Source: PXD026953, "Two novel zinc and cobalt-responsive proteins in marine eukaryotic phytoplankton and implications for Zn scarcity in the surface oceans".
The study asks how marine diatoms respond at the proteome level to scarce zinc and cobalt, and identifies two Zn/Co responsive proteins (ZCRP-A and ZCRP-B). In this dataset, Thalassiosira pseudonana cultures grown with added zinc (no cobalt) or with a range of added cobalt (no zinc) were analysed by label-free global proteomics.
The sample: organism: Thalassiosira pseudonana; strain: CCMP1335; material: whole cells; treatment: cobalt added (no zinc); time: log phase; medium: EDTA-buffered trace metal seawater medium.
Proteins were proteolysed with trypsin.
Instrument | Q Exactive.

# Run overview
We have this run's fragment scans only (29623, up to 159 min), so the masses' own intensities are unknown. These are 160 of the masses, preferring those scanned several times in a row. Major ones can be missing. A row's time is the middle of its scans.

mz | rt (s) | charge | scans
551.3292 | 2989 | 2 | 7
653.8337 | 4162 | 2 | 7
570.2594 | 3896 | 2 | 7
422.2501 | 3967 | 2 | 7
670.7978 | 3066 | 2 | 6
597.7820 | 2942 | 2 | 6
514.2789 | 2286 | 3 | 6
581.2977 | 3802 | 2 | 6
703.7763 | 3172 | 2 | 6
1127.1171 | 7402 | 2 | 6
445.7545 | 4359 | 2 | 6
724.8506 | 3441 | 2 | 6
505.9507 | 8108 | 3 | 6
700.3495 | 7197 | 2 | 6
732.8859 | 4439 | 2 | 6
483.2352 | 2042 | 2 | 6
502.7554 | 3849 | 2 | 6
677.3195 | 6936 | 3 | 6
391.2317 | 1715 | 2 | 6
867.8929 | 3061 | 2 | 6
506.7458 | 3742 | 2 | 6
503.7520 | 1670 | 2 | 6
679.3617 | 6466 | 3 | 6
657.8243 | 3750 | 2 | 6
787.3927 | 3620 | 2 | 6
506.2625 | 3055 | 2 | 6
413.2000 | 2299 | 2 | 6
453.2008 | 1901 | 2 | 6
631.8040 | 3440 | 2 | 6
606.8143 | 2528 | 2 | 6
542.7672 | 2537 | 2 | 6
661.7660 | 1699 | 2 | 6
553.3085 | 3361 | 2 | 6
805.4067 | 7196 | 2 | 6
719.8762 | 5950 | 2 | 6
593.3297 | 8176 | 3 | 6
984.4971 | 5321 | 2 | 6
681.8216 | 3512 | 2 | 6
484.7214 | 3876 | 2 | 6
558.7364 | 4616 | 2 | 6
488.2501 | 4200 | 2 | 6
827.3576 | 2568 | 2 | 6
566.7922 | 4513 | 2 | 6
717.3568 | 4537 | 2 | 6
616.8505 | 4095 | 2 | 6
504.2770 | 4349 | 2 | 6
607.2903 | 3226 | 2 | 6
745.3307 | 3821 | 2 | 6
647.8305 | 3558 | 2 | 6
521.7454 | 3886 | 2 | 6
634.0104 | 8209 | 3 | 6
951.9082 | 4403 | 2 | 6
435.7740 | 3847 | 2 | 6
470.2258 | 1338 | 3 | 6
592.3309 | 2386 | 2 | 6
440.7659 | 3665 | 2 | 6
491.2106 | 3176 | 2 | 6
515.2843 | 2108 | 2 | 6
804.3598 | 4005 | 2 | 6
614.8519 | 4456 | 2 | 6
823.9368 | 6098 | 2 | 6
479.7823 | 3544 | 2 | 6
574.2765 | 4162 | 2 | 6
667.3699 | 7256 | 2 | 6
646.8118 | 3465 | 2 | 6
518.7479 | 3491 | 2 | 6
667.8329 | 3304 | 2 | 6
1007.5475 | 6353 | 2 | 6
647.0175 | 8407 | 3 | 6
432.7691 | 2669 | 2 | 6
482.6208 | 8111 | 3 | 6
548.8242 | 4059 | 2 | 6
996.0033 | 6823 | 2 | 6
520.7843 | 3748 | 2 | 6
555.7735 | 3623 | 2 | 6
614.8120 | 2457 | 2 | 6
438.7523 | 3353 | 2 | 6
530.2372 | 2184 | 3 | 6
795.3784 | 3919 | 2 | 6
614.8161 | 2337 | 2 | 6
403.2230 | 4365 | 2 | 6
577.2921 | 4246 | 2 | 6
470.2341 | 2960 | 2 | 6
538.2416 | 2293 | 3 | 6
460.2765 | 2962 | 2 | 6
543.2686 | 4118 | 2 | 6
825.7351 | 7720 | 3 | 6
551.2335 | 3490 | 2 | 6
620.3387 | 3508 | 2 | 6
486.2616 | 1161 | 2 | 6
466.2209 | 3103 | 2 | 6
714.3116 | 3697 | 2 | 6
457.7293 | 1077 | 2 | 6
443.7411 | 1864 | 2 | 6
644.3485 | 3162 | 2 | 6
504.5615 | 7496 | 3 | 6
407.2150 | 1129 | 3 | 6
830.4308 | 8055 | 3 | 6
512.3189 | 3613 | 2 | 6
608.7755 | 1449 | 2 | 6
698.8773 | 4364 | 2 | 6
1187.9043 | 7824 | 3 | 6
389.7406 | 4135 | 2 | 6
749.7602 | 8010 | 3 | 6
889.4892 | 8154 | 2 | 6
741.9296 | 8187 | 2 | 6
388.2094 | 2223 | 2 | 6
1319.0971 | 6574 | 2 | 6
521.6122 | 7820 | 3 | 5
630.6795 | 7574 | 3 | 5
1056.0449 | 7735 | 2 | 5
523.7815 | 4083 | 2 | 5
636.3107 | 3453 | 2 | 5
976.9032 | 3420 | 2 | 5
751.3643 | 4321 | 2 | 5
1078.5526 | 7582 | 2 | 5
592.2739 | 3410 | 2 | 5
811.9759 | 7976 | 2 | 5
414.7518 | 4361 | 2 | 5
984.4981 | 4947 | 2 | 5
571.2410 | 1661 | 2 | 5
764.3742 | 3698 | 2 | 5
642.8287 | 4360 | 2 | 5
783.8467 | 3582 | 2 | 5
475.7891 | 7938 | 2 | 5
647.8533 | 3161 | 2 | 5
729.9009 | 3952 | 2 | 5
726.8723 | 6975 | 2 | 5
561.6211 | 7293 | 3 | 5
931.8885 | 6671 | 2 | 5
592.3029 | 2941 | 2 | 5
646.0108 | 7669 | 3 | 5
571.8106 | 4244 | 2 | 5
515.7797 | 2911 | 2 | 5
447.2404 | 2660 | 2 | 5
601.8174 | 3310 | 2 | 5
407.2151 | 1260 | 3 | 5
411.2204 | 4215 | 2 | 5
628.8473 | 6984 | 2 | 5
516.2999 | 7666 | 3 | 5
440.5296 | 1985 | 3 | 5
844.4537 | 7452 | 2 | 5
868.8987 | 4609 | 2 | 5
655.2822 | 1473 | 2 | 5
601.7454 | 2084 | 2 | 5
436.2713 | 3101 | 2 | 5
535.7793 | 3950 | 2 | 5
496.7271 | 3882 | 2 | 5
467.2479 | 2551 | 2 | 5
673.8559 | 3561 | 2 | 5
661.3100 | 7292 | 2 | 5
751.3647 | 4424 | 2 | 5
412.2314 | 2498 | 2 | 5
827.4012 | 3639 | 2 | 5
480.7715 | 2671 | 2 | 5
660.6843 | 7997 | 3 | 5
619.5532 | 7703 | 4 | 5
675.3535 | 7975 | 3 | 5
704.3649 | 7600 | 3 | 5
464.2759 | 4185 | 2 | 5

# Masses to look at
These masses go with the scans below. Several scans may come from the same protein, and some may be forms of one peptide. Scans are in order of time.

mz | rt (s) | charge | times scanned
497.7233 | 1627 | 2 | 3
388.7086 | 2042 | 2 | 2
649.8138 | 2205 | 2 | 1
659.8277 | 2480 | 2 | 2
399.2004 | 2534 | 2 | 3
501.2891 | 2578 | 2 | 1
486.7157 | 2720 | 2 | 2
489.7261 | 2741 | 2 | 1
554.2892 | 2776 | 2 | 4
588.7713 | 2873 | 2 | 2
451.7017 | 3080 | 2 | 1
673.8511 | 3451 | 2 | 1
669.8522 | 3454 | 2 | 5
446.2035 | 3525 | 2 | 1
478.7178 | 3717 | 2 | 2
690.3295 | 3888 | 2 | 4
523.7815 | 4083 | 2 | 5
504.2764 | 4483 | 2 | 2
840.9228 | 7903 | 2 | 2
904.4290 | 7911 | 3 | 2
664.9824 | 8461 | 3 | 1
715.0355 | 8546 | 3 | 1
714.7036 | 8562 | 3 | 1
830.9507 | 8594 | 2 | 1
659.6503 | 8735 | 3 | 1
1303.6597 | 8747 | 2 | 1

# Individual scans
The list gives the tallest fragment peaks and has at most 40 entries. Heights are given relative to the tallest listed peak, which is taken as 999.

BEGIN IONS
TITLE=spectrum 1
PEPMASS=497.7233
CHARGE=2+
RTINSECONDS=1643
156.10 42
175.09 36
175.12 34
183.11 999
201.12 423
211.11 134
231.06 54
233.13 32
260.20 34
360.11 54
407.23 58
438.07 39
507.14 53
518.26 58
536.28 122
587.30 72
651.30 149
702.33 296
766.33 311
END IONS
Peaks accounted for:
  260.20 y_2 +LK
  407.23 y_3 +M(ox)
  536.28 y_4 +E
  651.30 y_5 +D
  766.33 y_6 +D
  518.26 y_4-H2O
  587.30 y_5-CH4SO
  702.33 y_6-CH4SO
  211.11 b_2-H2O
  201.12 a_2
  231.06 internal-DD
  360.11 internal-DDE
  507.14 internal-DDEM(ox)
Peptide call: EVDDEM(ox)LK, probability 99%

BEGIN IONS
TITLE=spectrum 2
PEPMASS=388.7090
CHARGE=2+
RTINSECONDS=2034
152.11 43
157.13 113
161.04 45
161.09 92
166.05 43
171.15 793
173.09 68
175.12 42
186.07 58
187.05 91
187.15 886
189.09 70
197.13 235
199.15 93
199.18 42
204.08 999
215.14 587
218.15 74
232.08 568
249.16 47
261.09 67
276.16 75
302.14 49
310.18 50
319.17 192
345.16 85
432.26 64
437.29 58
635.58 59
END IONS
Peaks accounted for:
  175.12 y_1 +R
  319.17 y_3 +SG
  432.26 y_4 +I
  232.08 b_2 +C(cam)A
  345.16 b_3 +L
  302.14 y_3-NH3
  204.08 a_2
Peptide call: C(cam)ALISGR, probability 95%

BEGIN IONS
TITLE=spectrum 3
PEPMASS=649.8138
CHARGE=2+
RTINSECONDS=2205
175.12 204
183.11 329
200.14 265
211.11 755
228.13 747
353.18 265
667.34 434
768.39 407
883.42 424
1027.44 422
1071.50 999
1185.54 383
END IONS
Peaks accounted for:
  667.34 y_6
  768.39 y_7 +T
  883.42 y_8 +D
  1071.50 y_10 +ST
  1185.54 y_11 +N
  228.13 b_2 +IN
  211.11 b_2-NH3
  200.14 a_2
Peptide call: INSTDTFTSNAK, probability 90%

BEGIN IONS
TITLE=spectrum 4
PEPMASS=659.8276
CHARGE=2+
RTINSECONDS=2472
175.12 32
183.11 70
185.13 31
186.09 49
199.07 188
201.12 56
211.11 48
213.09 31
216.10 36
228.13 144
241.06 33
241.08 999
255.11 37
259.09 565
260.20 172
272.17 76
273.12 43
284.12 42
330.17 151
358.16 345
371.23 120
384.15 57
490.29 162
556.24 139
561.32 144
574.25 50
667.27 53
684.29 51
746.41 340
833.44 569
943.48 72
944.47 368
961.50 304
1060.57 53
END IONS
Peaks accounted for:
  260.20 y_2 +IK
  490.29 y_4 +TE
  561.32 y_5 +A
  746.41 y_7 +GQ
  833.44 y_8 +S
  961.50 y_9 +Q
  1060.57 y_10 +V
  259.09 b_2 +(ac)-SE
  358.16 b_3 +V
  371.23 y_3-H2O
  943.48 y_9-H2O
  944.47 y_9-NH3
  241.08 b_2-H2O
  330.17 a_3
  186.09 internal-GQ
  216.10 internal-QS
  228.13 internal-VQ
  255.11 internal-QSG-H2O
  273.12 internal-QSG
Peptide call: (ac)-SEVQSGQATEIK, probability 99%

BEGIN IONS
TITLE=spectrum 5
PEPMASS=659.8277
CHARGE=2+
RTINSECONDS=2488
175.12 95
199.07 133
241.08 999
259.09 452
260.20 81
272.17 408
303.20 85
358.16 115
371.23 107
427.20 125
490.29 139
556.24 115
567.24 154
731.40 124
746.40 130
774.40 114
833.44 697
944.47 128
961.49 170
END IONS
Same precursor as scan 4 and at about the same time. The peaks in common include that scan's b_2, b_3, y_2, y_4, y_7, y_8 and y_9.
Peaks accounted for:
  260.20 y_2 +IK
  490.29 y_4 +TE
  746.40 y_7 +GQA
  833.44 y_8 +S
  961.49 y_9 +Q
  259.09 b_2 +(ac)-SE
  358.16 b_3 +V
  371.23 y_3-H2O
  944.47 y_9-NH3
  241.08 b_2-H2O
Peptide call: (ac)-SEVQSGQATEIK, probability 99%

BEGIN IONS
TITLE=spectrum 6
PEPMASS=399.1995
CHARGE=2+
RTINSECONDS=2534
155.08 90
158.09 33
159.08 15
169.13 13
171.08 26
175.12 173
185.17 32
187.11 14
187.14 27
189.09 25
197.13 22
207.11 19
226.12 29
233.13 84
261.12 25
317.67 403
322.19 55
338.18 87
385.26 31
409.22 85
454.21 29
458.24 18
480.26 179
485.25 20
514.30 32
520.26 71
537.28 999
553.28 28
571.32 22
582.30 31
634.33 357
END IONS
Peaks accounted for:
  175.12 y_1 +R
  322.19 y_2 +F
  409.22 y_3 +S
  480.26 y_4 +A
  537.28 y_5 +G
  634.33 y_6 +P
  317.67 y_6++
  261.12 b_2 +YP
  158.09 y_1-NH3
  520.26 y_5-NH3
  233.13 a_2
  155.08 internal-PG
  159.08 internal-AS
  226.12 internal-PGA
Peptide call: YPGASFR, probability 99%

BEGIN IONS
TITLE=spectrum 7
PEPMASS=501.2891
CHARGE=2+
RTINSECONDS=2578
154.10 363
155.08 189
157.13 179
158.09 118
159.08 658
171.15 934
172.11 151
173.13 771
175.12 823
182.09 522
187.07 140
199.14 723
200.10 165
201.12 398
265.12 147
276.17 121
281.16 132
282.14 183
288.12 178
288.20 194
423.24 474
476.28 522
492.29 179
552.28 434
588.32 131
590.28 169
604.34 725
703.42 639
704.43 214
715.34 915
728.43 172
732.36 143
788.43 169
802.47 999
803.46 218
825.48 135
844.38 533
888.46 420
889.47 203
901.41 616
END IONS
Peaks accounted for:
  175.12 y_1 +R
  276.17 y_2 +T
  476.28 y_4 +SL
  604.34 y_5 +Q
  703.42 y_6 +V
  200.10 b_2 +QA
  158.09 y_1-NH3
  182.09 b_2-H2O
  281.16 b_3-H2O
  282.14 b_3-NH3
  172.11 a_2
  492.29 prec-H2O++
Peptide call: QAVVQSLTR, probability 99%

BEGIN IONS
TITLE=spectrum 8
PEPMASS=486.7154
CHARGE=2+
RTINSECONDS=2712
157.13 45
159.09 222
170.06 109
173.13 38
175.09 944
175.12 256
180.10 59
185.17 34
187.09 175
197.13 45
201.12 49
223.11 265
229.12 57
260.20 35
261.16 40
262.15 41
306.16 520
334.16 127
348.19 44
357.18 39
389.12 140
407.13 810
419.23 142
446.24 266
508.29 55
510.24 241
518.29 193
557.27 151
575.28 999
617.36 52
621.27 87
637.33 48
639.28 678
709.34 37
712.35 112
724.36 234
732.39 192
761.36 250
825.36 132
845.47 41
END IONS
Peaks accounted for:
  175.12 y_1 +R
  262.15 y_2 +S
  510.24 y_4 +TM(ox)
  639.28 y_5 +E
  825.36 y_6 +W
  334.16 b_2 +FW
  446.24 y_4-CH4SO
  575.28 y_5-CH4SO
  621.27 y_5-H2O
  761.36 y_6-CH4SO
  306.16 a_2
  159.09 immonium W
Peptide call: FWETM(ox)SR, probability 99%

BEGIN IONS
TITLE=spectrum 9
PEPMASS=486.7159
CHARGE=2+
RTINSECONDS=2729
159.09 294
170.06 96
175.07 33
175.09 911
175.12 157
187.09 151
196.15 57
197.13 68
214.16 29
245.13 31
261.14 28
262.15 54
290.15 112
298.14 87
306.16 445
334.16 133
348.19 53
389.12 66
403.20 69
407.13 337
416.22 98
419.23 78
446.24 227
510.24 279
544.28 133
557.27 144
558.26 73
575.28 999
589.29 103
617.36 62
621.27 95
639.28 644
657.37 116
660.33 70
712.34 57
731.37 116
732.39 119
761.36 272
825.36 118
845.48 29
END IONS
Same precursor as scan 8 and at about the same time. Recurring here: scan 8's b_2, y_1, y_2, y_4, y_5 and y_6.
Peaks accounted for:
  175.12 y_1 +R
  262.15 y_2 +S
  510.24 y_4 +TM(ox)
  639.28 y_5 +E
  825.36 y_6 +W
  334.16 b_2 +FW
  245.13 y_2-NH3
  446.24 y_4-CH4SO
  575.28 y_5-CH4SO
  621.27 y_5-H2O
  761.36 y_6-CH4SO
  306.16 a_2
  159.09 immonium W
Peptide call: FWETM(ox)SR, probability 99%

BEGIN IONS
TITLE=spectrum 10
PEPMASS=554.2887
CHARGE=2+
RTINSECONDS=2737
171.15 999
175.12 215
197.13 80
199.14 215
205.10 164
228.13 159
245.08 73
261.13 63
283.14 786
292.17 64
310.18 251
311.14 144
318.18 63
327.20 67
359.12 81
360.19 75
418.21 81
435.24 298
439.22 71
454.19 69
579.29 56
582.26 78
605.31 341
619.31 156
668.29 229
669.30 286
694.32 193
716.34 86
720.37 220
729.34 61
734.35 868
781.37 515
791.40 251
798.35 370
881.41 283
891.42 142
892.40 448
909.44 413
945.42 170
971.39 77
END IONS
Peaks accounted for:
  310.18 y_2 +YK
  439.22 y_3 +E
  668.29 y_5 +ND
  781.37 y_6 +L
  909.44 y_7 +Q
  199.14 b_2 +VV
  327.20 b_3 +Q
  292.17 y_2-H2O
  891.42 y_7-H2O
  892.40 y_7-NH3
  171.15 a_2
  359.12 internal-NDE
Peptide call: VVQLNDEYK, probability 99%
Apparently also in the isolation window: YFESM(ox)PYR [z=2] - y_1 175.12, b_2 311.14, y_3 435.24, y_5 669.30, y_6 798.35, y_7 945.42

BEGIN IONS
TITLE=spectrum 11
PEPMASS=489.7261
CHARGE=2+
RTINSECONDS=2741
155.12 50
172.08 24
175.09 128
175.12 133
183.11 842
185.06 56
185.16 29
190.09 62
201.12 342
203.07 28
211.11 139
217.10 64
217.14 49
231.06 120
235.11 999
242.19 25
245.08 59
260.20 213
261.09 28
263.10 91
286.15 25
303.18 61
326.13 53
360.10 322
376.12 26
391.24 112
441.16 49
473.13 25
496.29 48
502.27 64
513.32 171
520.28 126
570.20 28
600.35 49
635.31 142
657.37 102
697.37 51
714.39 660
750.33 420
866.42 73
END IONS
Compared with scan 1, this peptide measures about 15.99 Da lighter. Shared peaks include scan 1's y_2. Shifted by that mass: scan 1's y_3 to 391.24, y_4 to 520.28, y_5 to 635.31, y_6 to 750.33.
Peaks accounted for:
  260.20 y_2 +LK
  391.24 y_3 +M
  520.28 y_4 +E
  635.31 y_5 +D
  750.33 y_6 +D
  242.19 y_2-H2O
  502.27 y_4-H2O
  211.11 b_2-H2O
  326.13 b_3-H2O
  441.16 b_4-H2O
  570.20 b_5-H2O
  201.12 a_2
  360.10 internal-DDE
  376.12 internal-DEM
Peptide call: EVDDEMLK, probability 99%

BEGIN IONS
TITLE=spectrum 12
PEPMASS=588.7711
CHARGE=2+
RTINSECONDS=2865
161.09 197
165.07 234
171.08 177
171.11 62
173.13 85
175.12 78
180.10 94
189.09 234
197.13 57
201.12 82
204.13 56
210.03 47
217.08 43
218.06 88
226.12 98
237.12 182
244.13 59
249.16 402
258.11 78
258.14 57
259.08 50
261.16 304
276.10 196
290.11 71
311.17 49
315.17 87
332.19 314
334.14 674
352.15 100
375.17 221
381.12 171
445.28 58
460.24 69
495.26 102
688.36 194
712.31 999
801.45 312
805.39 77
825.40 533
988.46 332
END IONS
Peaks accounted for:
  261.16 y_2 +NK
  332.19 y_3 +A
  495.26 y_4 +Y
  712.31 y_6 +GC(cam)
  825.40 y_7 +L
  988.46 y_8 +Y
  189.09 b_2 +ST
  352.15 b_3 +Y
  244.13 y_2-NH3
  315.17 y_3-NH3
  171.08 b_2-H2O
  334.14 b_3-H2O
  161.09 a_2
  171.11 internal-LG
  218.06 internal-GC(cam)
  381.12 internal-GC(cam)Y
Peptide call: STYLGC(cam)YANK, probability 99%

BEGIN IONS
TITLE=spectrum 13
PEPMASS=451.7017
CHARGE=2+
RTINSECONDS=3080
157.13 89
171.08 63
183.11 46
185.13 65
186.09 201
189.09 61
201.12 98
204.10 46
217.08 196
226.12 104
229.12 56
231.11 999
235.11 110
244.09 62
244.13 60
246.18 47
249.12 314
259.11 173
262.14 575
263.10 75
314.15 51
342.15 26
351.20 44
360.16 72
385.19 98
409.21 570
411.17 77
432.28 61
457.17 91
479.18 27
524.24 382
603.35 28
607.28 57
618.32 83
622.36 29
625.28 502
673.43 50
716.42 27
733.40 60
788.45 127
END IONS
Peaks accounted for:
  262.14 y_2 +DK
  409.21 y_3 +F
  524.24 y_4 +D
  625.28 y_5 +T
  244.13 y_2-H2O
  607.28 y_5-H2O
  259.11 b_2-H2O
  360.16 b_3-H2O
  249.12 a_2
  189.09 internal-TD-CO
  217.08 internal-TD
  235.11 internal-DF-CO
  263.10 internal-DF
  479.18 internal-TDFD
Peptide call: EFTDFDK selected as M+1, probability 98%

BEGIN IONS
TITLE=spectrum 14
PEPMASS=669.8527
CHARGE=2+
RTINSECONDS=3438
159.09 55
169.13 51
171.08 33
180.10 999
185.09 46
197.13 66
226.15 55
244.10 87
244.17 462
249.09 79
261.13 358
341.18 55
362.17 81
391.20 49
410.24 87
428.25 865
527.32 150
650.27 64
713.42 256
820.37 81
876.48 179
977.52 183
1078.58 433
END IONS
Peaks accounted for:
  244.17 y_2 +PK
  428.25 y_4 +PS
  527.32 y_5 +V
  713.42 y_7 +SV
  876.48 y_8 +Y
  977.52 y_9 +T
  1078.58 y_10 +T
  261.13 b_2 +IM(ox)
  362.17 b_3 +T
  226.15 y_2-H2O
  410.24 y_4-H2O
  197.13 b_2-CH4SO
  185.09 internal-PS
  249.09 internal-M(ox)T
Peptide call: IM(ox)TTYSVVPSPK, probability 99%

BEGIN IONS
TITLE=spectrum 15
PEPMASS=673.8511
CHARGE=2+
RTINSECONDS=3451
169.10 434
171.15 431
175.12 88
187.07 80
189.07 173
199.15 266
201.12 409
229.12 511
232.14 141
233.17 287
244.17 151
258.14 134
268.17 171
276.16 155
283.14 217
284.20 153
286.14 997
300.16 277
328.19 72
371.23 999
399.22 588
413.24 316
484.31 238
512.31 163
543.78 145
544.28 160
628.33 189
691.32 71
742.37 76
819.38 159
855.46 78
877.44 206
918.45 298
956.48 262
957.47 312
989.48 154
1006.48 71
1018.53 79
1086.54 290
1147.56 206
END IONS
Peaks accounted for:
  244.17 y_2 +PK
  628.33 y_6
  742.37 y_7 +N
  855.46 y_8 +L
  1018.53 y_9 +Y
  1147.56 y_10 +E
  199.15 b_2 +VV
  328.19 b_3 +E
  956.48 b_9-NH3
  171.15 a_2
  957.47 b_9-NH3 iso1
Peptide call: VVEYLNPASEPK selected as M+1, probability 95%

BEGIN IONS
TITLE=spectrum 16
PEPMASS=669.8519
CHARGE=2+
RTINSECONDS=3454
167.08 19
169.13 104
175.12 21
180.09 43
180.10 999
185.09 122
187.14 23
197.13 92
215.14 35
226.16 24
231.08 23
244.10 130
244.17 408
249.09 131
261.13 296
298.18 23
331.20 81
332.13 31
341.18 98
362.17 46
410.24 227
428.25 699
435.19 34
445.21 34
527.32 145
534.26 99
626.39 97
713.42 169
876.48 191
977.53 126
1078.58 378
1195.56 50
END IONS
Same precursor as scan 14 and at about the same time. Shared peaks include scan 14's b_3, y_2, y_4, y_5, y_7, y_8, y_9 and y_10.
Peaks accounted for:
  244.17 y_2 +PK
  331.20 y_3 +S
  428.25 y_4 +P
  527.32 y_5 +V
  626.39 y_6 +V
  713.42 y_7 +S
  876.48 y_8 +Y
  977.53 y_9 +T
  1078.58 y_10 +T
  261.13 b_2 +IM(ox)
  362.17 b_3 +T
  226.16 y_2-H2O
  410.24 y_4-H2O
  197.13 b_2-CH4SO
  298.18 b_3-CH4SO
  445.21 b_4-H2O
  167.08 internal-PS-H2O
  185.09 internal-PS
  231.08 internal-M(ox)T-H2O
  249.09 internal-M(ox)T
Peptide call: IM(ox)TTYSVVPSPK, probability 99%

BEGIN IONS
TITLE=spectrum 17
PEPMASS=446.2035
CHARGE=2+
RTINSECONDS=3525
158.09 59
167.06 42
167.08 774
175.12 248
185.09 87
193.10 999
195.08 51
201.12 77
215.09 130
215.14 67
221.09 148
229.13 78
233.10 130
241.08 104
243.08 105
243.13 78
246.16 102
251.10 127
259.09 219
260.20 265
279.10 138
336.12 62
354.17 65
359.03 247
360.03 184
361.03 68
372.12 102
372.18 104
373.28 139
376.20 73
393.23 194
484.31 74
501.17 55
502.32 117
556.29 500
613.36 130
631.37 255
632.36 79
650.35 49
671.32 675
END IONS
Peaks accounted for:
  175.12 y_1 +R
  246.16 y_2 +A
  393.23 y_3 +F
  556.29 y_4 +Y
  671.32 y_5 +D
  221.09 b_2 +GY
  336.12 b_3 +D
  158.09 y_1-NH3
  229.13 y_2-NH3
  376.20 y_3-NH3
  193.10 a_2
  251.10 internal-YD-CO
  279.10 internal-YD
Peptide call: GYDYFAR, probability 99%

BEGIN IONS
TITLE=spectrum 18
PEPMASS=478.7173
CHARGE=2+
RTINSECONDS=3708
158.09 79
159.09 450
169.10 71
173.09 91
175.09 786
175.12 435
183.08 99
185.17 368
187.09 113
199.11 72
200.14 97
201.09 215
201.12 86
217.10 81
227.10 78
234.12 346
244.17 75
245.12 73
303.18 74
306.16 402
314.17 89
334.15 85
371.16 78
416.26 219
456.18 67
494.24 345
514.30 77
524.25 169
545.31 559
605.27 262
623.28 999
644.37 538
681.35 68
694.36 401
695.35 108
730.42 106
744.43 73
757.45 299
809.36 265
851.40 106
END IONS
Relative to scan 8, the neutral mass is about 16.00 Da lighter. Recurring here: scan 8's b_2 and y_1. Shifted by that mass: scan 8's y_4 to 494.24, y_5 to 623.28, y_6 to 809.36.
Peaks accounted for:
  175.12 y_1 +R
  494.24 y_4 +TMS
  623.28 y_5 +E
  809.36 y_6 +W
  334.15 b_2 +FW
  158.09 y_1-NH3
  245.12 y_2-NH3
  605.27 y_5-H2O
  306.16 a_2
  159.09 immonium W
Peptide call: FWETMSR, probability 98%

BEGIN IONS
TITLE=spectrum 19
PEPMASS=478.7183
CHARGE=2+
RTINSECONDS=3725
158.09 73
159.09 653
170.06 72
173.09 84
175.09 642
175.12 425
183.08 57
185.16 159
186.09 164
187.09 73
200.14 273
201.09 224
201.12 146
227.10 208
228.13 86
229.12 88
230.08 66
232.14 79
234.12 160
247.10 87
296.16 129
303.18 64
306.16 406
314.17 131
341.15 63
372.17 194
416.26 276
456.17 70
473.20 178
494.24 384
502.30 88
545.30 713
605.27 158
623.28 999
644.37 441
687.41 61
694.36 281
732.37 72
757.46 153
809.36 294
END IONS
Same precursor as scan 18 and at about the same time. Shared peaks include scan 18's y_1, y_4, y_5 and y_6.
Peaks accounted for:
  175.12 y_1 +R
  494.24 y_4 +TMS
  623.28 y_5 +E
  809.36 y_6 +W
  158.09 y_1-NH3
  605.27 y_5-H2O
  306.16 a_2
  159.09 immonium W
Peptide call: FWETMSR, probability 95%

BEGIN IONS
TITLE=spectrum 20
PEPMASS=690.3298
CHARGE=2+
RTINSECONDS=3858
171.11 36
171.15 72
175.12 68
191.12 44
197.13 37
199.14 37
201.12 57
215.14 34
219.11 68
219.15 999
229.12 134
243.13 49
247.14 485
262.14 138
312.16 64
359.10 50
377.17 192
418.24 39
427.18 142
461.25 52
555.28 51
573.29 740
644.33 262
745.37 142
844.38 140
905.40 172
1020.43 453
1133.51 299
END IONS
Peaks accounted for:
  262.14 y_2 +DK
  377.17 y_3 +D
  573.29 y_5 +PV
  644.33 y_6 +A
  745.37 y_7 +T
  905.40 y_8 +C(cam)
  1020.43 y_9 +D
  1133.51 y_10 +I
  247.14 b_2 +FV
  555.28 y_5-H2O
  219.15 a_2
  197.13 internal-PV
  201.12 internal-ID-CO
  229.12 internal-ID
  312.16 internal-PVD
  427.18 internal-PVDD
Peptide call: FVIDC(cam)TAPVDDK, probability 99%

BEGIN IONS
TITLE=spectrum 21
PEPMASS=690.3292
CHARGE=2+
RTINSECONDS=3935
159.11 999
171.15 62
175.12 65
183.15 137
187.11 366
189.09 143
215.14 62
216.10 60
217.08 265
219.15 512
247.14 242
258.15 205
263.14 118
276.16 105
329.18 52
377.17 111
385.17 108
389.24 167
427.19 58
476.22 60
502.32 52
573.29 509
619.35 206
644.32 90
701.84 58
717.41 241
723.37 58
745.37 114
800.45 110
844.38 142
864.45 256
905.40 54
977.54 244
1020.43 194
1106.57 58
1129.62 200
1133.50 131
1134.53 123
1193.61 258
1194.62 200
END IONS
The same precursor as scan 20. Recurring here: that scan's b_2, y_3, y_5, y_6, y_7, y_8, y_9 and y_10.
Peaks accounted for:
  377.17 y_3 +DDK
  573.29 y_5 +PV
  644.32 y_6 +A
  745.37 y_7 +T
  905.40 y_8 +C(cam)
  1020.43 y_9 +D
  1133.50 y_10 +I
  247.14 b_2 +FV
  219.15 a_2
Peptide call: FVIDC(cam)TAPVDDK, probability 99%
Apparently also in the isolation window: SVSELM(ox)TNIIEK [z=2] - b_2 187.11, y_2 276.16, y_3 389.24, y_4 502.32, y_6 717.41, y_7 864.45, y_8 977.54, y_9 1106.57, y_10 1193.61

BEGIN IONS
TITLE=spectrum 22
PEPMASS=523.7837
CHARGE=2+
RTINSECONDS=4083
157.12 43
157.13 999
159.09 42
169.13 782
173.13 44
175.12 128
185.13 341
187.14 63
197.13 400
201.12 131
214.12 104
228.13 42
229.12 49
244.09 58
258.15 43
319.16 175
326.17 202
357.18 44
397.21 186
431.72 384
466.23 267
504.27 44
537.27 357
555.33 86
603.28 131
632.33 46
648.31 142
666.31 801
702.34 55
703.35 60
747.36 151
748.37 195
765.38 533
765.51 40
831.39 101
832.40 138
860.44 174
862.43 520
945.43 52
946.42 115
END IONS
Peaks accounted for:
  319.16 y_3 +GDK
  466.23 y_4 +F
  537.27 y_5 +A
  666.31 y_6 +E
  765.38 y_7 +V
  862.43 y_8 +P
  431.72 y_8++
  185.13 b_2 +AL
  648.31 y_6-H2O
  157.13 a_2
  169.13 internal-PV-CO
  197.13 internal-PV
  201.12 internal-VE-CO
  229.12 internal-VE
  326.17 internal-PVE
  397.21 internal-PVEA
Peptide call: ALPVEAFGDK, probability 90%

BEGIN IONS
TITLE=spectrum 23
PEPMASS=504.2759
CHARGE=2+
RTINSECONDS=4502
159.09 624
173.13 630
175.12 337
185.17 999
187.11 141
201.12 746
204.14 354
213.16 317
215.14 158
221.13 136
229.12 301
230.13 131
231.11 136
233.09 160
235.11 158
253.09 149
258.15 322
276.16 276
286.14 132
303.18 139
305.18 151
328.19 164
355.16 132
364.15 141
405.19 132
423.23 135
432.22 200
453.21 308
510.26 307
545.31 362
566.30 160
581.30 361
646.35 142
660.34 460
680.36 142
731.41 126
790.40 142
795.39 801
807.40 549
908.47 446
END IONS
Peaks accounted for:
  276.16 y_2 +EK
  423.23 y_3 +F
  510.26 y_4 +S
  581.30 y_5 +A
  680.36 y_6 +V
  795.39 y_7 +D
  213.16 b_2 +VL
  328.19 b_3 +D
  258.15 y_2-H2O
  185.17 a_2
  286.14 internal-DVA
  364.15 internal-SFE
Peptide call: VLDVASFEK, probability 99%

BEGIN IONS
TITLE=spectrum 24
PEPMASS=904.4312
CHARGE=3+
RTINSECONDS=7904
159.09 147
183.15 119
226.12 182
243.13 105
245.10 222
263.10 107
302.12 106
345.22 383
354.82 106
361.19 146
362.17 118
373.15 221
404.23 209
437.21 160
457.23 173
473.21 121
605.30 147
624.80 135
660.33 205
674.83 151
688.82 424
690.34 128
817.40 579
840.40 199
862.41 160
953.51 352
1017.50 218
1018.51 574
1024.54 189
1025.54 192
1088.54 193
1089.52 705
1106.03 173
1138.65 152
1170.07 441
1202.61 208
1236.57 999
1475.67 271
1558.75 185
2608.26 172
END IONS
Peaks accounted for:
  404.23 y_3 +WAK
  817.40 y_8
  1089.52 y_11 +GQS
  1236.57 y_12 +F
  1106.03 y_20++
  1170.07 y_22++ +GA
  226.12 b_3 +AGP
  373.15 b_4 +M(ox)
  688.82 b_13++
  840.40 b_16++ +VFG
  437.21 b_6-CH4SO
  245.10 internal-PM(ox)
  302.12 internal-GPM(ox)
  361.19 internal-NFV
  159.09 immonium W
Peptide call: AGPM(ox)GAVFRPDNFVFGQSGAGNNWAK, probability 90%

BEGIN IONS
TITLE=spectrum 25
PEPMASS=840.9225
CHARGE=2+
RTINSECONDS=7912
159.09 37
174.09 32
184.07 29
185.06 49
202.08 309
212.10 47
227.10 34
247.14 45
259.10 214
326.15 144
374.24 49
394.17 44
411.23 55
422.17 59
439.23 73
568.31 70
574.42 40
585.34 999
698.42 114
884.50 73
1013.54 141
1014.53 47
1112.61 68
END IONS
Peaks accounted for:
  374.24 y_3 +NLK
  585.34 y_5 +PN
  698.42 y_6 +I
  884.50 y_7 +W
  1013.54 y_8 +E
  1112.61 y_9 +V
  202.08 b_2 +NS
  259.10 b_3 +G
  422.17 b_4 +Y
  568.31 y_5-NH3
  184.07 b_2-H2O
  185.06 b_2-NH3
  174.09 a_2
  394.17 a_4
  212.10 internal-PN
  247.14 internal-FV
  326.15 internal-PNN
  439.23 internal-IPNN
  159.09 immonium W
Peptide call: NSGYFVEWIPNNLK, probability 99%

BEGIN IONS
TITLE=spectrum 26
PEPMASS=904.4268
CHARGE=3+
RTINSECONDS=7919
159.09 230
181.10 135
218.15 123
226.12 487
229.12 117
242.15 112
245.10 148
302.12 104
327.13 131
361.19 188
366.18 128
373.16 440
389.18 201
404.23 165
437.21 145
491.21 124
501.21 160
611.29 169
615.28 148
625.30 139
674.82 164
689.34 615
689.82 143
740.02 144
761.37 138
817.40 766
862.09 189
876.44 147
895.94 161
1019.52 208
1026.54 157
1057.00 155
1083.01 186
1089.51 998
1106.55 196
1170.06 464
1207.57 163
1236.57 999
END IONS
The same precursor as scan 24 and at about the same time. Recurring here: that scan's b_3, b_4, y_3, y_8, y_11, y_12 and y_22++.
Peaks accounted for:
  218.15 y_2 +AK
  404.23 y_3 +W
  689.34 y_6 +GNN
  817.40 y_8 +GA
  1089.51 y_11 +GQS
  1236.57 y_12 +F
  1170.06 y_22++
  226.12 b_3 +AGP
  373.16 b_4 +M(ox)
  501.21 b_6 +GA
  366.18 b_5-CH4SO
  437.21 b_6-CH4SO
  245.10 internal-PM(ox)
  302.12 internal-GPM(ox)
  327.13 internal-PDN
  361.19 internal-NFV
  159.09 immonium W
Peptide call: AGPM(ox)GAVFRPDNFVFGQSGAGNNWAK, probability 90%

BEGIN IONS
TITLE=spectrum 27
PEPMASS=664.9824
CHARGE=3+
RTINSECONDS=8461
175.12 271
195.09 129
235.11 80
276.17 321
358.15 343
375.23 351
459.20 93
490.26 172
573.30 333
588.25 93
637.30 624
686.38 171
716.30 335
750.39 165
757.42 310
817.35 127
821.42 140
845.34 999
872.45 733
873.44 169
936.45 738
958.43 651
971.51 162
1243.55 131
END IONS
Peaks accounted for:
  175.12 y_1 +R
  276.17 y_2 +T
  375.23 y_3 +V
  490.26 y_4 +D
  637.30 y_5 +M(ox)
  750.39 y_6 +I
  821.42 y_7 +A
  936.45 y_8 +D
  195.09 b_2 +GH
  358.15 b_3 +Y
  459.20 b_4 +T
  588.25 b_5 +E
  716.30 b_7 +GA
  845.34 b_8 +E
  958.43 b_9 +L
  1243.55 b_12 +VDA
  573.30 y_5-CH4SO
  686.38 y_6-CH4SO
  757.42 y_7-CH4SO
  872.45 y_8-CH4SO
  971.51 y_9-CH4SO
  817.35 a_8
Peptide call: GHYTEGAELVDAIM(ox)DVTR, probability 99%

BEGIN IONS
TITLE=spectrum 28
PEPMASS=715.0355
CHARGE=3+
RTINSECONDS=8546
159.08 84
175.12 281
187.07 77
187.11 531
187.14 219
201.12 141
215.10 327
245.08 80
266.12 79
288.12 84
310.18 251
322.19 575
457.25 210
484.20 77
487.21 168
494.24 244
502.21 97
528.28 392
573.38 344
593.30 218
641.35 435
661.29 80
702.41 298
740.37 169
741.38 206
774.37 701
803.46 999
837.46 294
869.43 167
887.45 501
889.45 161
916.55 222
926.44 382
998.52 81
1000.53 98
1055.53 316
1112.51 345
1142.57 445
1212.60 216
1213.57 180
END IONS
Peaks accounted for:
  310.18 y_2 +YK
  457.25 y_3 +F
  528.28 y_4 +A
  998.52 y_8
  1055.53 y_9 +G
  1142.57 y_10 +S
  487.21 b_5
  774.37 b_8 +SSL
  887.45 b_9 +L
  1000.53 b_10 +L
  869.43 b_9-H2O
Peptide call: GADKDSSLLLSGDELIAFYK selected as M+1, probability 99%

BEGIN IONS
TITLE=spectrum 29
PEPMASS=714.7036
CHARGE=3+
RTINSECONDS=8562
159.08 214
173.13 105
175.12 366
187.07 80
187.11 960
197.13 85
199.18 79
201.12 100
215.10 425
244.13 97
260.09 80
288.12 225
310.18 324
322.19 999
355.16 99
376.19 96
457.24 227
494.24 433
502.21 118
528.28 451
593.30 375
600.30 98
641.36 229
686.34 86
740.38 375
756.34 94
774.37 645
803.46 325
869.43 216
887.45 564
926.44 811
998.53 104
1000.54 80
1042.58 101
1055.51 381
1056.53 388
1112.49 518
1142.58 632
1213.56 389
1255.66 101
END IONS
Peaks accounted for:
  310.18 y_2 +YK
  457.24 y_3 +F
  528.28 y_4 +A
  998.53 y_8
  1142.58 y_10 +SG
  1255.66 y_11 +L
  774.37 b_8
  887.45 b_9 +L
  1000.54 b_10 +L
  355.16 b_4-NH3
  756.34 b_8-H2O
  869.43 b_9-H2O
  260.09 internal-SGD
Peptide call: GADKDSSLLLSGDELIAFYK, probability 90%
Apparently also in the isolation window: DVTGEGEFVGDFR [z=2] - y_1 175.12, b_2 215.10, y_2 322.19, y_4 494.24, y_5 593.30, y_6 740.38, y_8 926.44, y_11 1213.56

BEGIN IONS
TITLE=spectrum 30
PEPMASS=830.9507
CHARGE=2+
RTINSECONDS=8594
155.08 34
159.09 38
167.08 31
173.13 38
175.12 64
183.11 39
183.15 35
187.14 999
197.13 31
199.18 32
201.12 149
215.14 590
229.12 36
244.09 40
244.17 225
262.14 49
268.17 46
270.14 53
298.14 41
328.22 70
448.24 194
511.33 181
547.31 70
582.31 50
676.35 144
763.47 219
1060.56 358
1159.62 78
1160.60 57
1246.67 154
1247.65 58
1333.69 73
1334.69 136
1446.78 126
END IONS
Peaks accounted for:
  262.14 y_2 +DK
  448.24 y_4 +SV
  547.31 y_5 +V
  676.35 y_6 +E
  1060.56 y_10
  1159.62 y_11 +V
  1246.67 y_12 +S
  1333.69 y_13 +S
  1446.78 y_14 +L
  215.14 b_2 +TI
  328.22 b_3 +L
  197.13 b_2-H2O
  187.14 a_2
  173.13 internal-LS-CO
  183.11 internal-LS-H2O
  201.12 internal-LS
  229.12 internal-DL
Peptide call: TILSSVGDLVEVSVDK, probability 99%

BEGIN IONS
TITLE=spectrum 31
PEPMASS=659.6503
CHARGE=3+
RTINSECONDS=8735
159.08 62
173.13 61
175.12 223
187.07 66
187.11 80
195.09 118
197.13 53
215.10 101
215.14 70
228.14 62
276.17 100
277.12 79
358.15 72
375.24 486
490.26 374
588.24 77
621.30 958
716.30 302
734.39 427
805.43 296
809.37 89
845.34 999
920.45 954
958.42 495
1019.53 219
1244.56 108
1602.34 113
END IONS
Compared with scan 27, this peptide measures about 16.00 Da lighter. Recurring here: that scan's b_5, b_7, b_8, b_9, y_1, y_2, y_3 and y_4. Moved by the same mass: scan 27's y_5 to 621.30, y_6 to 734.39, y_7 to 805.43, y_8 to 920.45.
Peaks accounted for:
  175.12 y_1 +R
  276.17 y_2 +T
  375.24 y_3 +V
  490.26 y_4 +D
  621.30 y_5 +M
  734.39 y_6 +I
  805.43 y_7 +A
  920.45 y_8 +D
  1019.53 y_9 +V
  195.09 b_2 +GH
  358.15 b_3 +Y
  588.24 b_5 +TE
  716.30 b_7 +GA
  845.34 b_8 +E
  958.42 b_9 +L
  159.08 internal-EG-CO
  187.07 internal-EG
  187.11 internal-VD-CO
  215.10 internal-VD
Peptide call: GHYTEGAELVDAIMDVTR, probability 99%

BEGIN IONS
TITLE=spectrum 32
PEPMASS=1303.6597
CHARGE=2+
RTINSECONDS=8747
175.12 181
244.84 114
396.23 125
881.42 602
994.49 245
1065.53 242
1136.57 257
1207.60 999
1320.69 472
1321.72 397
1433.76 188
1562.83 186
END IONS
Peaks accounted for:
  175.12 y_1 +R
  881.42 y_8
  994.49 y_9 +I
  1065.53 y_10 +A
  1136.57 y_11 +A
  1207.60 y_12 +A
  1320.69 y_13 +I
  1433.76 y_14 +L
Peptide call: LANPSYGDLNQLIAAAISGTTC(cam)SLR, probability 90%

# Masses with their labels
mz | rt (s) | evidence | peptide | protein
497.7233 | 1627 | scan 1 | EVDDEM(ox)LK | TUB3
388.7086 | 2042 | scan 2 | C(cam)ALISGR | Gfo/Idh/MocA-like oxidoreductase N-terminal domain-containing protein (B8C8L9)
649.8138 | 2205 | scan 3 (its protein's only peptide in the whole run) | INSTDTFTSNAK | Cullin (B8BQ40) (rests on one peptide)
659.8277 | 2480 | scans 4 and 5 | (ac)-SEVQSGQATEIK | NRT1
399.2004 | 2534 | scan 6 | YPGASFR | ENO1
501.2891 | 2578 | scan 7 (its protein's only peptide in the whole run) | QAVVQSLTR | Uncharacterized protein (B8LCK3) (rests on one peptide)
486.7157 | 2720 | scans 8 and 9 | FWETM(ox)SR | TUB3
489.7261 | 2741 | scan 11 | EVDDEMLK | TUB3
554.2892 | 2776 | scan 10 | VVQLNDEYK | Uncharacterized protein (B8CCB3)
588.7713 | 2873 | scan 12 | STYLGC(cam)YANK | WSC domain-containing protein (B8BWS1)
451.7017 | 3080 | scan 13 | EFTDFDK selected as M+1 | Gfo/Idh/MocA-like oxidoreductase N-terminal domain-containing protein (B8C8L9)
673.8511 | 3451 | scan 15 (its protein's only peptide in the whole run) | VVEYLNPASEPK selected as M+1 | Cullin (B8BQ40) (rests on one peptide)
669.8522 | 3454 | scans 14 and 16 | IM(ox)TTYSVVPSPK | TUB3
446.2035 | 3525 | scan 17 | GYDYFAR | WSC domain-containing protein (B8BWS1)
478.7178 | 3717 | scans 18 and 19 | FWETMSR | TUB3
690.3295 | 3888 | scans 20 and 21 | FVIDC(cam)TAPVDDK | RL22
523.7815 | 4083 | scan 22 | ALPVEAFGDK | WSC domain-containing protein (B8BWS1)
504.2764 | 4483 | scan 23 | VLDVASFEK | RL22
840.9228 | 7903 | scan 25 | NSGYFVEWIPNNLK | TUB3
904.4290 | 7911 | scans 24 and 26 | AGPM(ox)GAVFRPDNFVFGQSGAGNNWAK | TUB3
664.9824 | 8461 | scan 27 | GHYTEGAELVDAIM(ox)DVTR | TUB3
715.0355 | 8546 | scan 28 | GADKDSSLLLSGDELIAFYK selected as M+1 | ENO1
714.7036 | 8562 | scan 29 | GADKDSSLLLSGDELIAFYK | ENO1
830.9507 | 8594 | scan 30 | TILSSVGDLVEVSVDK | Uncharacterized protein (B8CCB3)
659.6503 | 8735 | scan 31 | GHYTEGAELVDAIMDVTR | TUB3
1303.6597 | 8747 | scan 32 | LANPSYGDLNQLIAAAISGTTC(cam)SLR | TUB3

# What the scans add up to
- Scans 1, 8, 9, 11, 14, 16, 18, 19, 24, 25, 26, 27, 31 and 32: 7 peptides of Tubulin beta chain (TUB3, B8BRR6, Thalassiosira pseudonana). These scans cover residues 20-26, 79-122, 164-175, 218-242, 326-333 and 338-351 of its 449 residues.
- Scans 2 and 13: 2 peptides of Gfo/Idh/MocA-like oxidoreductase N-terminal domain-containing protein (THAPSDRAFT_269459, B8C8L9, Thalassiosira pseudonana). These scans cover residues 123-129 and 273-279 of its 396 residues.
- Scans 3 and 15: 2 peptides of Cullin (THAPSDRAFT_267964, B8BQ40, Thalassiosira pseudonana). These scans cover residues 190-201 and 578-589 of its 685 residues.
- Scans 6, 28 and 29: 2 peptides of phosphopyruvate hydratase (ENO1, B8BZT5, Thalassiosira pseudonana). These scans cover residues 265-284 and 428-434 of its 440 residues.
- Scans 10 and 30: 2 peptides of Uncharacterized protein (THAPSDRAFT_9795, B8CCB3, Thalassiosira pseudonana). These scans cover residues 417-441 of its 462 residues.
- Scans 12, 17 and 22: 3 peptides of WSC domain-containing protein (THAPSDRAFT_21592, B8BWS1, Thalassiosira pseudonana). These scans cover residues 45-54, 59-68 and 182-188 of its 227 residues.
- Scans 20, 21 and 23: 2 peptides of Large ribosomal subunit protein eL22 (RL22, B8C5H1, Thalassiosira pseudonana). These scans cover residues 14-34 of its 122 residues.